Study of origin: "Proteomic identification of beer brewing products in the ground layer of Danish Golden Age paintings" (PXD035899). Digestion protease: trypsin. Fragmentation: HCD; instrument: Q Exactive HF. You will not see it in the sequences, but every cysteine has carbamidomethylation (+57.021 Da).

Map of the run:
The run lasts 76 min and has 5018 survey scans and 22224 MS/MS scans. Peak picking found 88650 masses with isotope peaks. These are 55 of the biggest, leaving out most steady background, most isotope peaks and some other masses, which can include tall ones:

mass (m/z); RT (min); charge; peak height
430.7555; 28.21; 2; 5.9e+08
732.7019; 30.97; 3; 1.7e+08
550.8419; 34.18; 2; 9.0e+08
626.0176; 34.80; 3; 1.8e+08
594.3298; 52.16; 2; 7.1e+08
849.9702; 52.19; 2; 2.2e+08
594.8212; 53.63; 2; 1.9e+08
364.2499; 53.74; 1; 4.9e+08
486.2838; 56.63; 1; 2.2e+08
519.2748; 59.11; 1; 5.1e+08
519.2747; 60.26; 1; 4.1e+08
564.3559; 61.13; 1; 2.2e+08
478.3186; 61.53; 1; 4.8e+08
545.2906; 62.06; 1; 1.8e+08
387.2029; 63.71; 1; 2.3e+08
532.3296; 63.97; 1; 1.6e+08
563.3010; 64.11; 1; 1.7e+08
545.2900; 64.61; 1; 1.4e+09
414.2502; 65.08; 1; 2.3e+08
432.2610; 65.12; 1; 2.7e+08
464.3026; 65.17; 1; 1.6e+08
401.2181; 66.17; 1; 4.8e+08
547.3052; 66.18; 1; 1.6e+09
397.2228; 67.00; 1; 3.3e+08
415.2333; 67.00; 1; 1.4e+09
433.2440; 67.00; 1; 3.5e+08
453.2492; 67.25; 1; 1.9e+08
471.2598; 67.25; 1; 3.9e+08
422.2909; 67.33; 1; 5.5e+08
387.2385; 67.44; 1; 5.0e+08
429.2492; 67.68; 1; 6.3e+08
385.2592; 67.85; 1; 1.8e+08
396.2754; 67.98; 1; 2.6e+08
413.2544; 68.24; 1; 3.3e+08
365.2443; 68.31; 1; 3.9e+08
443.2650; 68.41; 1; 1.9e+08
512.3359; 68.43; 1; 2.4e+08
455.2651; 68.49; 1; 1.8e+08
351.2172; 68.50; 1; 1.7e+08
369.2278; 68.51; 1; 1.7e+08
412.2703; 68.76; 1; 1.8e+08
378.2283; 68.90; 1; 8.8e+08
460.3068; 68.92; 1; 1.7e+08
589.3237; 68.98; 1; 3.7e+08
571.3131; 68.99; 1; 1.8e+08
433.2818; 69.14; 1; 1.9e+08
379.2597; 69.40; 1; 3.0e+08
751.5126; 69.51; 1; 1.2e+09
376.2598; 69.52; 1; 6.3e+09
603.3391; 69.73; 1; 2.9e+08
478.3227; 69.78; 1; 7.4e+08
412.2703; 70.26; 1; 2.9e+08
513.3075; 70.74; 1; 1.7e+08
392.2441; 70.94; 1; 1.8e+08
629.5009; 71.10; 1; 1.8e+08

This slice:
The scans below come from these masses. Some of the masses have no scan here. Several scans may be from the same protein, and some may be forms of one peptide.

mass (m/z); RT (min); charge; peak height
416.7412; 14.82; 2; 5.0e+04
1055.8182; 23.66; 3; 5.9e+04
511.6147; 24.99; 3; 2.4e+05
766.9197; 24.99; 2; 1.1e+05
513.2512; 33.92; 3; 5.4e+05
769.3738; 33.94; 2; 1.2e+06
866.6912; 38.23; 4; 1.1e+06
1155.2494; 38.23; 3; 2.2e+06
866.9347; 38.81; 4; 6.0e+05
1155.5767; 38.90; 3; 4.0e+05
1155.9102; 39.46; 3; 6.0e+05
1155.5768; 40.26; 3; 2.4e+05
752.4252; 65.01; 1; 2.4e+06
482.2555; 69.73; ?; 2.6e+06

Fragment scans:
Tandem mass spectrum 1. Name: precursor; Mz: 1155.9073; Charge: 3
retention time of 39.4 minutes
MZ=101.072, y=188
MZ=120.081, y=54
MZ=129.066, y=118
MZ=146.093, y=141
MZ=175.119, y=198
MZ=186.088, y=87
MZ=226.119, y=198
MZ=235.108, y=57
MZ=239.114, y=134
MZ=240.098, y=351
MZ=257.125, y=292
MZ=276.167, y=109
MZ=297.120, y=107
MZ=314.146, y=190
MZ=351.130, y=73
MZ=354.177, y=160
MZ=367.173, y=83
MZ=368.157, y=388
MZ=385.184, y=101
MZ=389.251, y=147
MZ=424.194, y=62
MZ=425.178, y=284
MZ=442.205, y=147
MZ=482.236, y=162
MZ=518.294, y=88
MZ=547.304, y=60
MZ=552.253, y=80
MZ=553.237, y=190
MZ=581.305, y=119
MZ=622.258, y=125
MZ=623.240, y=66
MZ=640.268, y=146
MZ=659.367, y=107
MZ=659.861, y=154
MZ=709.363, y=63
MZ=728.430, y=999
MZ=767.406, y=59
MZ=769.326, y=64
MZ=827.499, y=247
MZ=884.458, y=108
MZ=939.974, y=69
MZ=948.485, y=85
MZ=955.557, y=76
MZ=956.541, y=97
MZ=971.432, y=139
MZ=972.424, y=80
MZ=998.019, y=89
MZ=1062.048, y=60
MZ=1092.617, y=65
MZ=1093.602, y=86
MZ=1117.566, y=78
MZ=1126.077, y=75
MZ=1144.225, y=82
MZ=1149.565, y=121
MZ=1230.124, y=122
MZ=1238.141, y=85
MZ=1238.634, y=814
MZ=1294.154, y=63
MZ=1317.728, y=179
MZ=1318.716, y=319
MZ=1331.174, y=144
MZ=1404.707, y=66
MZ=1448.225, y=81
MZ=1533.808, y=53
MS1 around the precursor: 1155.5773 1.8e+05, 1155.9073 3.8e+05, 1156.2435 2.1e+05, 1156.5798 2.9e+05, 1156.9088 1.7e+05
Ions assigned: 175.12 (y1), 276.17 (y2), 389.25 (y3), 518.29 (y4), 728.43 (y6), 827.50 (y7), 956.54 (y8), 1093.60 (y9), 547.30 (y9^2+), 1318.72 (y11), 659.86 (y11^2+), 1533.81 (y13), 767.41 (y13^2+), 884.46 (y15^2+), 948.49 (y16^2+), 998.02 (y17^2+), 1062.05 (y18^2+), 1126.08 (y19^2+), 1238.63 (y21^2+), 1331.17 (y23^2+), 1404.71 (y24^2+), 1448.23 (y25^2+), 257.13 (b2), 385.18 (b3), 442.21 (b4), 939.97 (y16-NH3^2+), 1117.57 (y19-NH3^2+), 1230.12 (y21-NH3^2+), 1294.15 (y22-NH3^2+), 239.11 (b2-H2O), 240.10 (b2-NH3), 367.17 (b3-H2O), 368.16 (b3-NH3), 424.19 (b4-H2O), 425.18 (b4-NH3), 552.25 (b5-H2O), 553.24 (b5-NH3), 640.27 (b6-NH3), 971.43 (b9-H2O), 972.42 (b9-NH3), 101.07 (a1), 1149.57 (parent-H2O^3+), 186.09 (int. QG), 226.12 (int. QP), 235.11 (int. SF), 314.15 (int. QQG), 354.18 (int. QPQ), 482.24 (int. QPQQ), 581.31 (int. PQQQV), 709.36 (int. PQQQVQ), 120.08 (F immonium)
Proposed peptide: QQQGQSFGQPQQQVQSFSQPQHQ[+0.9840]VPIEITR picked at isotope +1
Confidence in the match: 0.90
Source protein: Avenin-like a4 (D2KFH1, Triticum aestivum)

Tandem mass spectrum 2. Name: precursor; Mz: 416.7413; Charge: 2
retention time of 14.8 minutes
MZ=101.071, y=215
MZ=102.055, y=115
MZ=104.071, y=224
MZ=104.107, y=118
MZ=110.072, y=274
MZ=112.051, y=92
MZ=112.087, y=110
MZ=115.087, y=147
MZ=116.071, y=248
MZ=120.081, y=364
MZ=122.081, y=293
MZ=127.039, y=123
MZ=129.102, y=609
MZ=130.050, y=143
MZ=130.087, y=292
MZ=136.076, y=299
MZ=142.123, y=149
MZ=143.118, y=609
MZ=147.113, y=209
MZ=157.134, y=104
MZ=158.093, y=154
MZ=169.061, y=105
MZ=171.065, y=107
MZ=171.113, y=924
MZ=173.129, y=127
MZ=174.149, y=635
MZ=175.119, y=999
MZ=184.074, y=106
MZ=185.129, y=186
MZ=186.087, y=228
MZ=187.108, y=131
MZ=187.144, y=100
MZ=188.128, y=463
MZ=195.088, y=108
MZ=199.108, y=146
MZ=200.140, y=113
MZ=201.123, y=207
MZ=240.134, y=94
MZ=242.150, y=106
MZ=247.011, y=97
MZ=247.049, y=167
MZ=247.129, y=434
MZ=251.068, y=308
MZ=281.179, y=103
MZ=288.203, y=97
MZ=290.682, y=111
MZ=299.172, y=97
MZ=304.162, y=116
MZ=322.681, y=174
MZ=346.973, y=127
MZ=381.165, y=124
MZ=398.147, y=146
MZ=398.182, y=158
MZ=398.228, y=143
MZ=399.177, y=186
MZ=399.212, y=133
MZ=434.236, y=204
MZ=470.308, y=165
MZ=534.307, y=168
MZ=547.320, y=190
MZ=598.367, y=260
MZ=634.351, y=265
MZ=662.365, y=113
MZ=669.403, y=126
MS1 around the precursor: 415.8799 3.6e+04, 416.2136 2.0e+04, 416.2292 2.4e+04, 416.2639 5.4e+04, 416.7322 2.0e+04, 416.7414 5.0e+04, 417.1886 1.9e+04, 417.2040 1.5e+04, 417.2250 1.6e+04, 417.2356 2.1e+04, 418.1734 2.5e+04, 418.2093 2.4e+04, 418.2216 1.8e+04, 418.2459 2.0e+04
Ions assigned: 175.12 (y1), 534.31 (y4), 662.37 (y5), 171.11 (b2), 299.17 (b3), 158.09 (y1-NH3), 470.31 (y4-CH4SO), 598.37 (y5-CH4SO), 669.40 (y6-CH4SO), 143.12 (a2), 101.07 (Q immonium), 112.09 (R-NH3 immonium)
Proposed peptide: VAQVIM[+15.9949]R
Confidence in the match: 0.85
Source protein: Avenin-like a4 (D2KFH1, Triticum aestivum)

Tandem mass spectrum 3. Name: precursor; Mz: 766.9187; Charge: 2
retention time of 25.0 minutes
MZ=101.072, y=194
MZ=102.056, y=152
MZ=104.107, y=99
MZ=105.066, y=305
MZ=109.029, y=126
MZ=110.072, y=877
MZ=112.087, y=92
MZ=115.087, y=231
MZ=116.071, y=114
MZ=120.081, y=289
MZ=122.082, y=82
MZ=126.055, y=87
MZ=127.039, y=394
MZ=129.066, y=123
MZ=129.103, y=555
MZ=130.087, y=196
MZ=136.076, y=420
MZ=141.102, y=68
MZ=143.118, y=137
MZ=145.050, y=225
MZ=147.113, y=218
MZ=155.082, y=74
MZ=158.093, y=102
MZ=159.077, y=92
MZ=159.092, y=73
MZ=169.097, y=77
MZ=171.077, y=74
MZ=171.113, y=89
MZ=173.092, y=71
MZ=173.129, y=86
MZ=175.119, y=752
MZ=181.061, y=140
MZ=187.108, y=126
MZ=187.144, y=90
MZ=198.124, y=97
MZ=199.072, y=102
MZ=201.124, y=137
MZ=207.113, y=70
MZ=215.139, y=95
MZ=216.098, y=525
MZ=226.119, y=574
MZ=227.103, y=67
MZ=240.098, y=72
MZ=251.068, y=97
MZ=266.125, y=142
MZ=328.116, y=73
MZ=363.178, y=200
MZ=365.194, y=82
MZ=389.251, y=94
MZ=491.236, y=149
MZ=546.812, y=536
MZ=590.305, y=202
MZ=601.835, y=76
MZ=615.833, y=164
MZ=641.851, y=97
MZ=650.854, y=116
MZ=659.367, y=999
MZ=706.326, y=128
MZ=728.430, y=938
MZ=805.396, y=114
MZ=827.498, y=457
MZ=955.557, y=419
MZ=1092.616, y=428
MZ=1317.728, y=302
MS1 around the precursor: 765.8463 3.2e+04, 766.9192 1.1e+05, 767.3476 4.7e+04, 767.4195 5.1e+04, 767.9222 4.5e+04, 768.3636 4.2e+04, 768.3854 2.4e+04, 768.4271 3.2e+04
Ions assigned: 175.12 (y1), 389.25 (y3), 728.43 (y6), 827.50 (y7), 955.56 (y8), 1092.62 (y9), 546.81 (y9^2+), 1317.73 (y11), 659.37 (y11^2+), 216.10 (b2), 706.33 (b6), 805.40 (b7), 158.09 (y1-NH3), 601.84 (y10-H2O^2+), 650.85 (y11-NH3^2+), 199.07 (b2-NH3), 187.14 (int. IT-CO), 198.12 (int. QP-CO), 215.14 (int. IT), 226.12 (int. QP), 266.13 (int. QH), 363.18 (int. PQH), 365.19 (int. HQV), 491.24 (int. QPQH), 590.31 (int. PQHQV), 101.07 (Q immonium), 102.06 (E immonium), 110.07 (H immonium), 112.09 (R-NH3 immonium)
Proposed peptide: SQPQHQVPIEITR
Confidence in the match: 0.99
Source protein: Avenin-like a4 (D2KFH1, Triticum aestivum)

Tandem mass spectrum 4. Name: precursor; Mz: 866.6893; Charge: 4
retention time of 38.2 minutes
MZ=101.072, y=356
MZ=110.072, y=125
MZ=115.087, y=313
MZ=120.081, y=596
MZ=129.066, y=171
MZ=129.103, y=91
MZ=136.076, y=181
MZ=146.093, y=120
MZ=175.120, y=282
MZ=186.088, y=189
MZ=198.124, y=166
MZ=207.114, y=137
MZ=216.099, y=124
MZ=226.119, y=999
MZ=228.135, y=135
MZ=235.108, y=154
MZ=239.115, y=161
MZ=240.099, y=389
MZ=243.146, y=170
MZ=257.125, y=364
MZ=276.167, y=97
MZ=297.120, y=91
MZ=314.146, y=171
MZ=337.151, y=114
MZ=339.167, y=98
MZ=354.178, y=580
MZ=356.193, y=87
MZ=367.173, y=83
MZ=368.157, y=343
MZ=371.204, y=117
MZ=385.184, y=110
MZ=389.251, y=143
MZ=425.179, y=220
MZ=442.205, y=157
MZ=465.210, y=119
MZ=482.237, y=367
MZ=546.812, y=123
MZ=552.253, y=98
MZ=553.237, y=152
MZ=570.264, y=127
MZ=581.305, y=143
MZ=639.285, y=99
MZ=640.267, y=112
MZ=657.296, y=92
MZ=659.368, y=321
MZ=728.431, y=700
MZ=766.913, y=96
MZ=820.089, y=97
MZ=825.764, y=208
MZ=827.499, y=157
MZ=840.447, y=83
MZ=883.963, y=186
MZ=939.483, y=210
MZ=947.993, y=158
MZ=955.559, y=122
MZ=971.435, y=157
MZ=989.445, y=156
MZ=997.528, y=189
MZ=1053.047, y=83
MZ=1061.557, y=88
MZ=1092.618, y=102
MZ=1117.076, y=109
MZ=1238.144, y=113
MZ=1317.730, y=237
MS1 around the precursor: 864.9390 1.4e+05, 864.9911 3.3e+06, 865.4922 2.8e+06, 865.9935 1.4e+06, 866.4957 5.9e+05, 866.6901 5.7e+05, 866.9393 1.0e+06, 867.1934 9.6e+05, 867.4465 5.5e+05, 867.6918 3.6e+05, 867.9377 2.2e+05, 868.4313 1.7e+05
Against scan 3, the neutral mass is about 1930.91 Da heavier. Shared peaks include scan 3's y3, y6, y7, y8, y9, y9^2+, y11 and y11^2+.
Ions assigned: 175.12 (y1), 276.17 (y2), 389.25 (y3), 728.43 (y6), 827.50 (y7), 955.56 (y8), 1092.62 (y9), 546.81 (y9^2+), 1317.73 (y11), 659.37 (y11^2+), 766.91 (y13^2+), 840.45 (y14^2+), 883.96 (y15^2+), 947.99 (y16^2+), 997.53 (y17^2+), 1061.56 (y18^2+), 1238.14 (y21^2+), 825.76 (y21^3+), 257.13 (b2), 385.18 (b3), 442.21 (b4), 570.26 (b5), 657.30 (b6), 989.45 (b9), 939.48 (y16-NH3^2+), 1053.05 (y18-NH3^2+), 1117.08 (y19-NH3^2+), 239.12 (b2-H2O), 240.10 (b2-NH3), 367.17 (b3-H2O), 368.16 (b3-NH3), 425.18 (b4-NH3), 552.25 (b5-H2O), 553.24 (b5-NH3), 639.29 (b6-H2O), 640.27 (b6-NH3), 971.44 (b9-H2O), 101.07 (a1), 186.09 (int. QG), 198.12 (int. QP-CO), 207.11 (int. SF-CO), 216.10 (int. QS), 226.12 (int. QP), 228.14 (int. QV), 235.11 (int. SF), 314.15 (int. QQG), 354.18 (int. QPQ), 356.19 (int. QQV), 482.24 (int. QPQQ), 581.31 (int. PQQQV), 110.07 (H immonium), 120.08 (F immonium)
Proposed peptide: QQQGQSFGQPQQQVQSFSQPQHQVPIEITR
Confidence in the match: 0.99
Source protein: Avenin-like a4 (D2KFH1, Triticum aestivum)

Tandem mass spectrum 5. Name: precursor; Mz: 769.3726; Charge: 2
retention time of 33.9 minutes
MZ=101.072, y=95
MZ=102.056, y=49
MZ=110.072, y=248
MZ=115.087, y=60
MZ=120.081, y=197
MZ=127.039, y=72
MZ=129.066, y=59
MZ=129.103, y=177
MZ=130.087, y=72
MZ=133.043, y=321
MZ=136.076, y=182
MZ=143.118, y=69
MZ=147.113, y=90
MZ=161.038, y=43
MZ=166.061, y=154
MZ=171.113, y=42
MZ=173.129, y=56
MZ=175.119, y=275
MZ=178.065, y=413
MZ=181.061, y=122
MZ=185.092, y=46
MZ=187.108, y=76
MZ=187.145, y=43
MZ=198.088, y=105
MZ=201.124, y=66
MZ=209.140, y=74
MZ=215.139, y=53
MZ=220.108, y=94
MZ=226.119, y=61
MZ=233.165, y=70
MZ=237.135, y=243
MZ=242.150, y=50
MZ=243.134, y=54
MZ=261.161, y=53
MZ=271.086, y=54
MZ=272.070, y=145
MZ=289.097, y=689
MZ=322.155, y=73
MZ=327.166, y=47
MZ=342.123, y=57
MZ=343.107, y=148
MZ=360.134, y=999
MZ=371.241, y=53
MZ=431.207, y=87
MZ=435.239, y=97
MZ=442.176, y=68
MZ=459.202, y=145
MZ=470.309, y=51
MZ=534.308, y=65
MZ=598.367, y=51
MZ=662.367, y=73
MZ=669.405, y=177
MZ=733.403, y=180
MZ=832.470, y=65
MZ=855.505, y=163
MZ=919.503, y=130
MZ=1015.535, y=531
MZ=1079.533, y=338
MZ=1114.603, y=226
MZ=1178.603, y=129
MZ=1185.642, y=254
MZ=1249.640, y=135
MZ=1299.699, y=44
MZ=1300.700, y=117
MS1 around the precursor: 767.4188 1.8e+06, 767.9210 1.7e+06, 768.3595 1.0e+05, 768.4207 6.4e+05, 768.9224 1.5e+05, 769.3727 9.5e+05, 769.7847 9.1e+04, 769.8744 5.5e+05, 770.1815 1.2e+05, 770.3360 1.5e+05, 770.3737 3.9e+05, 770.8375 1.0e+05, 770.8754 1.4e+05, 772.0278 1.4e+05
Against scan 2, the neutral mass is about 705.26 Da heavier. Shared peaks include scan 2's y1, y4 and y5.
Ions assigned: 175.12 (y1), 322.16 (y2), 435.24 (y3), 534.31 (y4), 662.37 (y5), 733.40 (y6), 832.47 (y7), 919.50 (y8), 1079.53 (y9), 1178.60 (y10), 1249.64 (y11), 289.10 (b2), 360.13 (b3), 459.20 (b4), 371.24 (y3-CH4SO), 470.31 (y4-CH4SO), 598.37 (y5-CH4SO), 669.41 (y6-CH4SO), 855.51 (y8-CH4SO), 1015.54 (y9-CH4SO), 1114.60 (y10-CH4SO), 1185.64 (y11-CH4SO), 271.09 (b2-H2O), 272.07 (b2-NH3), 342.12 (b3-H2O), 343.11 (b3-NH3), 442.18 (b4-NH3), 133.04 (a1), 431.21 (a4), 143.12 (int. AV-CO), 171.11 (int. AV), 187.11 (int. SV), 101.07 (Q immonium)
Proposed peptide: CQAVCSVAQVIM[+15.9949]R
Confidence in the match: 0.99
Source protein: Avenin-like a4 (D2KFH1, Triticum aestivum)

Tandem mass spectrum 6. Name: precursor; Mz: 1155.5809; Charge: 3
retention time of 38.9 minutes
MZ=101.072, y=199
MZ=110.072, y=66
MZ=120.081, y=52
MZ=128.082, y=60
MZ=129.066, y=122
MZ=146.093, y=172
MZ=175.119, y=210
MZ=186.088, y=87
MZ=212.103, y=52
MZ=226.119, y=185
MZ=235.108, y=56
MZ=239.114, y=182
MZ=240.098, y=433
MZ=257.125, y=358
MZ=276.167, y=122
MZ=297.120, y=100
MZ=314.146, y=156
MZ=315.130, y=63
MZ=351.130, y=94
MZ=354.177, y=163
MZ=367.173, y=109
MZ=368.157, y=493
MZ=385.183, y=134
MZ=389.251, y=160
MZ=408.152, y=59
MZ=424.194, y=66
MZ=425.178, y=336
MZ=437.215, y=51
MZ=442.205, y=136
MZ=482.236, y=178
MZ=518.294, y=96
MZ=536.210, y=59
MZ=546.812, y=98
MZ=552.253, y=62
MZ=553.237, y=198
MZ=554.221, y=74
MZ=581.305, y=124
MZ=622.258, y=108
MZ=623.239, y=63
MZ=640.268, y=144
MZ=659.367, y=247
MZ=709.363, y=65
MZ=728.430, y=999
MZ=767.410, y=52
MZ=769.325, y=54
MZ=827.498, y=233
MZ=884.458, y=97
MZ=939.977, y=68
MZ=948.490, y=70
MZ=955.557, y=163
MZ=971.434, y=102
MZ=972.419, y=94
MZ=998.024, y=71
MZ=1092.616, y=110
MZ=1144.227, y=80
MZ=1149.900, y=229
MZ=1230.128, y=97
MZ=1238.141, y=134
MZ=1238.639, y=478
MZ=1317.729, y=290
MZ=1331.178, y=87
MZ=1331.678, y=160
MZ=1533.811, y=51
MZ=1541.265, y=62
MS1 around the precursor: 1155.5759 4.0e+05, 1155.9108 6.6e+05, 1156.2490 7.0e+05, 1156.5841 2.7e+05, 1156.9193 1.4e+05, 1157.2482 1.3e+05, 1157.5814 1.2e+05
Compared with scan 4, the neutral mass is about 0.99 Da heavier. Shared peaks include that scan's y3, y6, y7, y8, y9, y9^2+, y11 and y11^2+. Moved by the same mass, divided by the ion's charge: that scan's y13^2+ to 767.41, y15^2+ to 884.46, y16^2+ to 948.49, y17^2+ to 998.02, y21^2+ to 1238.64.
Ions assigned: 175.12 (y1), 276.17 (y2), 389.25 (y3), 518.29 (y4), 728.43 (y6), 827.50 (y7), 955.56 (y8), 1092.62 (y9), 546.81 (y9^2+), 1317.73 (y11), 659.37 (y11^2+), 1533.81 (y13), 767.41 (y13^2+), 884.46 (y15^2+), 948.49 (y16^2+), 998.02 (y17^2+), 1238.64 (y21^2+), 1331.18 (y23^2+), 257.13 (b2), 385.18 (b3), 442.21 (b4), 939.98 (y16-NH3^2+), 1230.13 (y21-NH3^2+), 239.11 (b2-H2O), 240.10 (b2-NH3), 367.17 (b3-H2O), 368.16 (b3-NH3), 424.19 (b4-H2O), 425.18 (b4-NH3), 552.25 (b5-H2O), 553.24 (b5-NH3), 640.27 (b6-NH3), 971.43 (b9-H2O), 972.42 (b9-NH3), 101.07 (a1), 1149.90 (parent-NH3^3+), 186.09 (int. QG), 226.12 (int. QP), 235.11 (int. SF), 314.15 (int. QQG), 354.18 (int. QPQ), 482.24 (int. QPQQ), 581.31 (int. PQQQV), 709.36 (int. PQQQVQ), 110.07 (H immonium), 120.08 (F immonium), 1331.68 (y23^2+ 13C)
Proposed peptide: QQQGQSFGQPQQQVQSFSQ[+0.9840]PQHQVPIEITR
Confidence in the match: 0.95
Source protein: Avenin-like a4 (D2KFH1, Triticum aestivum)

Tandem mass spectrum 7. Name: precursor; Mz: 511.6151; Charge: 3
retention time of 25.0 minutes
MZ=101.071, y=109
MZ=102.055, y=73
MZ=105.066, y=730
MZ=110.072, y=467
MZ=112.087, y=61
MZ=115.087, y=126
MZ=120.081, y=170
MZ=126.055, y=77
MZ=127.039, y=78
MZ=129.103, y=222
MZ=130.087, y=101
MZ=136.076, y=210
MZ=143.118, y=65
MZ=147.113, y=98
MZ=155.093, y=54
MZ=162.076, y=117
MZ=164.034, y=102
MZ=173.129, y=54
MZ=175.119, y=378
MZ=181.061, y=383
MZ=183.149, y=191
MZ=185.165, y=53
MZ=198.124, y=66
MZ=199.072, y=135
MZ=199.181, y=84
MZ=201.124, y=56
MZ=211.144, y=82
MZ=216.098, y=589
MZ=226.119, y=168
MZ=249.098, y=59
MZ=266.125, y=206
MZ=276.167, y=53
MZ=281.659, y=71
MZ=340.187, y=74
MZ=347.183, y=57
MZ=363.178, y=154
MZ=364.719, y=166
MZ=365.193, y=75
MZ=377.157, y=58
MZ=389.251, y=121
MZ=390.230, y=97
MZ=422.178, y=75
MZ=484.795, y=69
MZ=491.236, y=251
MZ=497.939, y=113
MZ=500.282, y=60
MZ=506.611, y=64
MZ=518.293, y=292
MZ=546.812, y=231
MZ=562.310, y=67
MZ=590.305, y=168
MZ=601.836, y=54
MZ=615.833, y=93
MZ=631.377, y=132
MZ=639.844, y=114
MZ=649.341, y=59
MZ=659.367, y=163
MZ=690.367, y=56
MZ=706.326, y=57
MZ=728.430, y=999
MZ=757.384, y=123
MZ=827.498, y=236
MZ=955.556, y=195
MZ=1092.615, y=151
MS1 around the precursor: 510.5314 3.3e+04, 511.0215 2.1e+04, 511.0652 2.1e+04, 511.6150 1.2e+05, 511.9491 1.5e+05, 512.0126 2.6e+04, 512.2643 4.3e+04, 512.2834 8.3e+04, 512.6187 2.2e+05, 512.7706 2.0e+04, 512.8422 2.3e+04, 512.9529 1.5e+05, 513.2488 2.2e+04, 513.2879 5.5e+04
The same neutral mass as scan 3, in a different charge state and at about the same time. Shared peaks include scan 3's y1, y3, y6, y7, y8, y9, y9^2+ and y11^2+.
Ions assigned: 175.12 (y1), 276.17 (y2), 389.25 (y3), 518.29 (y4), 631.38 (y5), 728.43 (y6), 364.72 (y6^2+), 827.50 (y7), 955.56 (y8), 1092.62 (y9), 546.81 (y9^2+), 659.37 (y11^2+), 216.10 (b2), 706.33 (b6), 500.28 (y4-H2O), 601.84 (y10-H2O^2+), 199.07 (b2-NH3), 183.15 (int. PI-CO), 198.12 (int. QP-CO), 211.14 (int. PI), 226.12 (int. QP), 266.13 (int. QH), 340.19 (int. PIE), 363.18 (int. PQH), 365.19 (int. HQV), 491.24 (int. QPQH), 590.31 (int. PQHQV), 101.07 (Q immonium), 102.06 (E immonium), 110.07 (H immonium), 112.09 (R-NH3 immonium)
Proposed peptide: SQPQHQVPIEITR
Confidence in the match: 0.99
Source protein: Avenin-like a4 (D2KFH1, Triticum aestivum)

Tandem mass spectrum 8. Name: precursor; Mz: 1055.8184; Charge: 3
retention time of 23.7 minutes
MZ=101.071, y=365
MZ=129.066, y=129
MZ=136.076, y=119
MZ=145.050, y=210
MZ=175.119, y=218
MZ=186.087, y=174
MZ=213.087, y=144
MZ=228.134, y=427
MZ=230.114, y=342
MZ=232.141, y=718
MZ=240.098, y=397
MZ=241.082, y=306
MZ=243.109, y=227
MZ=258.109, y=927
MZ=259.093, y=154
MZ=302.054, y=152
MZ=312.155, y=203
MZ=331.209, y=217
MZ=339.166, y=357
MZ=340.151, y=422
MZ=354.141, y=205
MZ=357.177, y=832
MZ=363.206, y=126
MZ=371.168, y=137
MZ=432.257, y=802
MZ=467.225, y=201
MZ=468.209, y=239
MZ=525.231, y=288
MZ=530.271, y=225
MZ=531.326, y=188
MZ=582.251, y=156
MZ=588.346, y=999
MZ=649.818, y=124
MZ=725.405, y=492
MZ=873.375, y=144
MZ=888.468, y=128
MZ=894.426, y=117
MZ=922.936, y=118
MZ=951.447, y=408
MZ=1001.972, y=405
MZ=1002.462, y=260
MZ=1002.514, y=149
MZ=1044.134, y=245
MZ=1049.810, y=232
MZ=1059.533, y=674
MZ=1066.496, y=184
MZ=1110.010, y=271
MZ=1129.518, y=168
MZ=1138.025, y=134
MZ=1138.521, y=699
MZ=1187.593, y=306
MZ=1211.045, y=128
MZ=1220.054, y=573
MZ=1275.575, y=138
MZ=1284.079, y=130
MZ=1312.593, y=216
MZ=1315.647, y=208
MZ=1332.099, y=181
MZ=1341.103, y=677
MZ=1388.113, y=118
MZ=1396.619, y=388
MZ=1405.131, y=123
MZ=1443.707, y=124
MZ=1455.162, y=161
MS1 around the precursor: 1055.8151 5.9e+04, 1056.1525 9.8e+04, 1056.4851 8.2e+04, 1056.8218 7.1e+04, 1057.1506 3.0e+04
Ions assigned: 175.12 (y1), 232.14 (y2), 331.21 (y3), 432.26 (y4), 531.33 (y5), 588.35 (y6), 725.41 (y7), 363.21 (y7^2+), 888.47 (y8), 1002.51 (y10), 1059.53 (y11), 530.27 (y11^2+), 1187.59 (y12), 1315.65 (y13), 1443.71 (y14), 894.43 (y17^2+), 922.94 (y18^2+), 951.45 (y19^2+), 1001.97 (y20^2+), 1066.50 (y21^2+), 1110.01 (y22^2+), 1138.52 (y23^2+), 1220.05 (y24^2+), 1284.08 (y25^2+), 1312.59 (y26^2+), 1341.10 (y27^2+), 1405.13 (y28^2+), 258.11 (b2), 357.18 (b3), 649.82 (y13-NH3^2+), 1129.52 (y23-H2O^2+), 1211.05 (y24-H2O^2+), 1275.58 (y25-NH3^2+), 1332.10 (y27-H2O^2+), 1396.62 (y28-NH3^2+), 240.10 (b2-H2O), 241.08 (b2-NH3), 339.17 (b3-H2O), 340.15 (b3-NH3), 467.23 (b4-H2O), 468.21 (b4-NH3), 525.23 (b5-NH3), 582.25 (b6-NH3), 873.38 (b8-NH3), 101.07 (a1), 230.11 (a2), 1049.81 (parent-H2O^3+), 186.09 (int. QG), 228.13 (int. VQ), 243.11 (int. QGG), 371.17 (int. QGGQ), 136.08 (Y immonium)
Proposed peptide: QEVQGGQYGSETGGSQQ[+0.9840]QQQGGGYHGVTVGR
Confidence in the match: 0.50
Other candidates: QEVQGGQYGSETGGSQ[+0.9840]QQQQGGGYHGVTVGR - 0.45
The site of the modification is ambiguous.
Source protein: a variant or close relative of Bifunctional inhibitor/plant lipid transfer protein/seed storage helical domain-containing protein (CFC21_012926, A0A3B5ZZS1, Triticum aestivum)

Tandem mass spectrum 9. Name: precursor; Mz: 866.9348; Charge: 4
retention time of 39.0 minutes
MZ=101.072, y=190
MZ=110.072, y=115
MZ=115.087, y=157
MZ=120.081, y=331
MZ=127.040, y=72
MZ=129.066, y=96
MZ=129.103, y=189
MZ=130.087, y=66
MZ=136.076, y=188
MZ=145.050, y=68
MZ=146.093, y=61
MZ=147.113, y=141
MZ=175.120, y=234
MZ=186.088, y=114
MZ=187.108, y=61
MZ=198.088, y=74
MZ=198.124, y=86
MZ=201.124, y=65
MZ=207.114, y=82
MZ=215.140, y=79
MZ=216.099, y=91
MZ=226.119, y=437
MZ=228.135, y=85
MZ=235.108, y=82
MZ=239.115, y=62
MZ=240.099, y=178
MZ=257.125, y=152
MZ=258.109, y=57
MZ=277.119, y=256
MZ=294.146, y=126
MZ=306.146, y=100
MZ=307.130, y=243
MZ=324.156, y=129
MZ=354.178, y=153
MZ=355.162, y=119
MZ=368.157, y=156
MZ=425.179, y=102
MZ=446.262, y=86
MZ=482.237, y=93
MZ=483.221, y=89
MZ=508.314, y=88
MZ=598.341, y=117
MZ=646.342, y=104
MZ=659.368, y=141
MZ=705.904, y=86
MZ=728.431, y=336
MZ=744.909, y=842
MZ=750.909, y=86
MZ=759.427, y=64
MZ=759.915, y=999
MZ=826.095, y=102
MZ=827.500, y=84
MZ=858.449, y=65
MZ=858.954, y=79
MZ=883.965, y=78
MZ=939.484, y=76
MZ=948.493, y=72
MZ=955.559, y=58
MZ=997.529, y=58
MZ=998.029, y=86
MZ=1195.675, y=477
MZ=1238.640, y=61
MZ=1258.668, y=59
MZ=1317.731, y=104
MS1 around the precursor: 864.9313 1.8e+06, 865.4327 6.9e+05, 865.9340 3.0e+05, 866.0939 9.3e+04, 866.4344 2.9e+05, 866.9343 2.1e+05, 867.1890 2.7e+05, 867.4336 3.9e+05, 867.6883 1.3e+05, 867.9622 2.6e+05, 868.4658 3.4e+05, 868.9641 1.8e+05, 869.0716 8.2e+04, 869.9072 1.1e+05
Ions assigned: 175.12 (y1), 728.43 (y6), 827.50 (y7), 955.56 (y8), 1317.73 (y11), 659.37 (y11^2+), 883.97 (y15^2+), 948.49 (y16^2+), 998.03 (y17^2+), 1238.64 (y21^2+), 826.10 (y21^3+), 257.13 (b2), 939.48 (y16-H2O^2+), 239.12 (b2-H2O), 240.10 (b2-NH3), 368.16 (b3-NH3), 425.18 (b4-NH3), 101.07 (a1), 354.18 (int. QPQ), 482.24 (int. QPQQ), 110.07 (H immonium), 120.08 (F immonium)
Proposed peptide: QQQGQSFGQPQQQVQ[+0.9840]SFSQPQHQVPIEITR
Confidence in the match: 0.35
Other candidates: QQQGQSFGQPQ[+0.9840]QQVQSFSQPQHQVPIEITR - 0.15; QQQGQSFGQPQQQ[+0.9840]VQSFSQPQHQVPIEITR - 0.15; QQQGQSFGQPQQ[+0.9840]QVQSFSQPQHQVPIEITR - 0.15
The site of the modification is ambiguous.
Source protein: Avenin-like a4 (D2KFH1, Triticum aestivum), if the peptide is right

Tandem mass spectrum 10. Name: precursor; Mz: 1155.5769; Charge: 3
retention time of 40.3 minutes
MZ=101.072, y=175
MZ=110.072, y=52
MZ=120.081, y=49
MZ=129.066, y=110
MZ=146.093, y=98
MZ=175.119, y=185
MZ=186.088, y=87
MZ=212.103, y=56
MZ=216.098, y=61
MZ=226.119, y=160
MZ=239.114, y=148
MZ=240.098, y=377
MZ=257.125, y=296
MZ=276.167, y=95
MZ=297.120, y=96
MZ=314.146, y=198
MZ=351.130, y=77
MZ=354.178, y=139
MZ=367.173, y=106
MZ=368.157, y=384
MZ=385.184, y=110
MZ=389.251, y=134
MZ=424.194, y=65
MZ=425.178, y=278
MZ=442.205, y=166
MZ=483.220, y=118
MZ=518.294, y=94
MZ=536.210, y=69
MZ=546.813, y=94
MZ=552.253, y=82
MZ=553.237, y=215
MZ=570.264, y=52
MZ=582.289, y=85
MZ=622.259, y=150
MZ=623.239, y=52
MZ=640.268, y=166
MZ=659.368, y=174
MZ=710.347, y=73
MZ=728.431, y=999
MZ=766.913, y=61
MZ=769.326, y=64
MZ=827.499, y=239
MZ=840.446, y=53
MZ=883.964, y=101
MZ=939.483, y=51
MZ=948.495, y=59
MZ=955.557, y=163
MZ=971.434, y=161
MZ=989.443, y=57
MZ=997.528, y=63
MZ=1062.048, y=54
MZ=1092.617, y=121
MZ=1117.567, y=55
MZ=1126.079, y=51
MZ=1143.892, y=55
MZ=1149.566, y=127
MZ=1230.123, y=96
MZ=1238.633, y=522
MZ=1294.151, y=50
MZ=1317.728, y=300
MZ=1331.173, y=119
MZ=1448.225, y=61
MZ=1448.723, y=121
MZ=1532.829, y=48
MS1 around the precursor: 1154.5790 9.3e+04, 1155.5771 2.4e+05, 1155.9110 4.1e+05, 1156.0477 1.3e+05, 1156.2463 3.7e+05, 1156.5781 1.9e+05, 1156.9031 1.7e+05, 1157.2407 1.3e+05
The same precursor as scan 6. A modification may sit on another residue here, which would move the fragments between the two sites. Recurring here: that scan's y7, y8, y9, y9^2+, y11, y11^2+, y21^2+ and y23^2+.
Ions assigned: 175.12 (y1), 276.17 (y2), 389.25 (y3), 518.29 (y4), 728.43 (y6), 827.50 (y7), 955.56 (y8), 1092.62 (y9), 546.81 (y9^2+), 1317.73 (y11), 659.37 (y11^2+), 1532.83 (y13), 766.91 (y13^2+), 840.45 (y14^2+), 883.96 (y15^2+), 997.53 (y17^2+), 1062.05 (y18^2+), 1126.08 (y19^2+), 1238.63 (y21^2+), 1331.17 (y23^2+), 1448.23 (y25^2+), 257.13 (b2), 385.18 (b3), 442.21 (b4), 570.26 (b5), 989.44 (b9), 939.48 (y16-NH3^2+), 1117.57 (y19-NH3^2+), 1230.12 (y21-NH3^2+), 1294.15 (y22-NH3^2+), 239.11 (b2-H2O), 240.10 (b2-NH3), 367.17 (b3-H2O), 368.16 (b3-NH3), 424.19 (b4-H2O), 425.18 (b4-NH3), 552.25 (b5-H2O), 553.24 (b5-NH3), 640.27 (b6-NH3), 971.43 (b9-H2O), 101.07 (a1), 1149.57 (parent-H2O^3+), 186.09 (int. QG), 216.10 (int. QS), 226.12 (int. QP), 314.15 (int. QQG), 354.18 (int. QPQ), 483.22 (int. PQQQ[+0.9840]), 582.29 (int. PQQQ[+0.9840]V), 710.35 (int. PQQQ[+0.9840]VQ), 110.07 (H immonium), 120.08 (F immonium), 1448.72 (y25^2+ 13C)
Proposed peptide: QQQGQSFGQPQQQ[+0.9840]VQSFSQPQHQVPIEITR
Confidence in the match: 0.65
Other candidates: QQQGQSFGQPQQQVQ[+0.9840]SFSQPQHQVPIEITR - 0.25; QQQGQSFGQPQQ[+0.9840]QVQSFSQPQHQVPIEITR - 0.05
The site of the modification is ambiguous.
Source protein: Avenin-like a4 (D2KFH1, Triticum aestivum)

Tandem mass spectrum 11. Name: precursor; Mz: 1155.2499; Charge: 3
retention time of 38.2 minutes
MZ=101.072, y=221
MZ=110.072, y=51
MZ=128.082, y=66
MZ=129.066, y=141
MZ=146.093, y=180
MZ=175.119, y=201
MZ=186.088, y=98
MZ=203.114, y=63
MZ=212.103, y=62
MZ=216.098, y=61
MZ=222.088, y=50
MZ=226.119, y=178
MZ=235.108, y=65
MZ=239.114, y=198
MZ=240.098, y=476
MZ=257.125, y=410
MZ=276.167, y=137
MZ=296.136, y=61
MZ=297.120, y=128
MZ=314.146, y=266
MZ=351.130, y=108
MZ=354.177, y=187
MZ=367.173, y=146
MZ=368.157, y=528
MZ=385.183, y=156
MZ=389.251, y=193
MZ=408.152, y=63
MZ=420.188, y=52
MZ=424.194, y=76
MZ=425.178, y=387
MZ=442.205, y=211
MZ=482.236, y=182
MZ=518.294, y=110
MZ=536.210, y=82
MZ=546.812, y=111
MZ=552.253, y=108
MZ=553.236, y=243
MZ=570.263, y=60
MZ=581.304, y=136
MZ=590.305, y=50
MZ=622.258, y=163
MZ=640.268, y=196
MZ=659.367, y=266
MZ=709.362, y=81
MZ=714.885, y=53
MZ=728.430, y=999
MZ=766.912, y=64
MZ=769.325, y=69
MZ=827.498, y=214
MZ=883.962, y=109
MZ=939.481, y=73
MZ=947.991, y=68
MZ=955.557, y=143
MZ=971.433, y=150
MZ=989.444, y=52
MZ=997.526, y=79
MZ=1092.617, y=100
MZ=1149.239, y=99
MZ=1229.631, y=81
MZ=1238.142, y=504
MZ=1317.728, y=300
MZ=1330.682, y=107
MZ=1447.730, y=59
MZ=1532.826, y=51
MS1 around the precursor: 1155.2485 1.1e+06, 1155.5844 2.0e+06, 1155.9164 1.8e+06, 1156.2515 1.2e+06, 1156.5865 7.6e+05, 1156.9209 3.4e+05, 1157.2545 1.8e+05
The same neutral mass as scan 4, at another charge and at about the same time. Shared peaks include that scan's y9^2+, y11, y11^2+, y13^2+, y15^2+, y16^2+, y17^2+ and y21^2+.
Ions assigned: 175.12 (y1), 276.17 (y2), 389.25 (y3), 518.29 (y4), 728.43 (y6), 827.50 (y7), 955.56 (y8), 1092.62 (y9), 546.81 (y9^2+), 1317.73 (y11), 659.37 (y11^2+), 1532.83 (y13), 766.91 (y13^2+), 883.96 (y15^2+), 947.99 (y16^2+), 997.53 (y17^2+), 1238.14 (y21^2+), 1330.68 (y23^2+), 1447.73 (y25^2+), 257.13 (b2), 385.18 (b3), 442.21 (b4), 570.26 (b5), 989.44 (b9), 714.89 (y12-NH3^2+), 939.48 (y16-NH3^2+), 1229.63 (y21-NH3^2+), 239.11 (b2-H2O), 240.10 (b2-NH3), 367.17 (b3-H2O), 368.16 (b3-NH3), 424.19 (b4-H2O), 425.18 (b4-NH3), 552.25 (b5-H2O), 553.24 (b5-NH3), 640.27 (b6-NH3), 971.43 (b9-H2O), 101.07 (a1), 1149.24 (parent-H2O^3+), 186.09 (int. QG), 216.10 (int. QS), 226.12 (int. QP), 235.11 (int. SF), 314.15 (int. QQG), 354.18 (int. QPQ), 420.19 (int. GQSF), 482.24 (int. QPQQ), 581.30 (int. PQQQV), 590.31 (int. PQHQV), 709.36 (int. PQQQVQ), 110.07 (H immonium)
Proposed peptide: QQQGQSFGQPQQQVQSFSQPQHQVPIEITR
Confidence in the match: 0.99
Source protein: Avenin-like a4 (D2KFH1, Triticum aestivum)

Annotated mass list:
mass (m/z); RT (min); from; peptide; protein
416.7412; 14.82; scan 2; VAQVIM[+15.9949]R; Avenin-like a4 (D2KFH1)
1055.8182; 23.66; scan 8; QEVQGGQYGSETGGSQQ[+0.9840]QQQGGGYHGVTVGR (site uncertain); a variant or close relative of Bifunctional inhibitor/plant lipid transfer protein/seed storage helical domain-containing protein (A0A3B5ZZS1)
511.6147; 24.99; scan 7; SQPQHQVPIEITR; Avenin-like a4 (D2KFH1)
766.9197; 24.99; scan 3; SQPQHQVPIEITR; Avenin-like a4 (D2KFH1)
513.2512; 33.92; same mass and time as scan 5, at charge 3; CQAVCSVAQVIM[+15.9949]R; Avenin-like a4 (D2KFH1)
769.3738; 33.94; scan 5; CQAVCSVAQVIM[+15.9949]R; Avenin-like a4 (D2KFH1)
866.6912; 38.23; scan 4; QQQGQSFGQPQQQVQSFSQPQHQVPIEITR; Avenin-like a4 (D2KFH1)
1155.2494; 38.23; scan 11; QQQGQSFGQPQQQVQSFSQPQHQVPIEITR; Avenin-like a4 (D2KFH1)
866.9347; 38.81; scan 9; QQQGQSFGQPQQQVQ[+0.9840]SFSQPQHQVPIEITR (only a guess); Avenin-like a4 (D2KFH1), if the peptide is right
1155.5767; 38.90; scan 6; QQQGQSFGQPQQQVQSFSQ[+0.9840]PQHQVPIEITR; Avenin-like a4 (D2KFH1)
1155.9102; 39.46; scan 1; QQQGQSFGQPQQQVQSFSQPQHQ[+0.9840]VPIEITR picked at isotope +1; Avenin-like a4 (D2KFH1)
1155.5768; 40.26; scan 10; QQQGQSFGQPQQQ[+0.9840]VQSFSQPQHQVPIEITR (site uncertain); Avenin-like a4 (D2KFH1)
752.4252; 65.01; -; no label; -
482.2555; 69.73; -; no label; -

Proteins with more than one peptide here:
- Scans 1, 2, 3, 4, 5, 6, 7, 10 and 11: 4 peptides of Avenin-like a4 (D2KFH1, Triticum aestivum). These scans cover residues 86-128 of its 172 residues. Scan 9 may belong here too.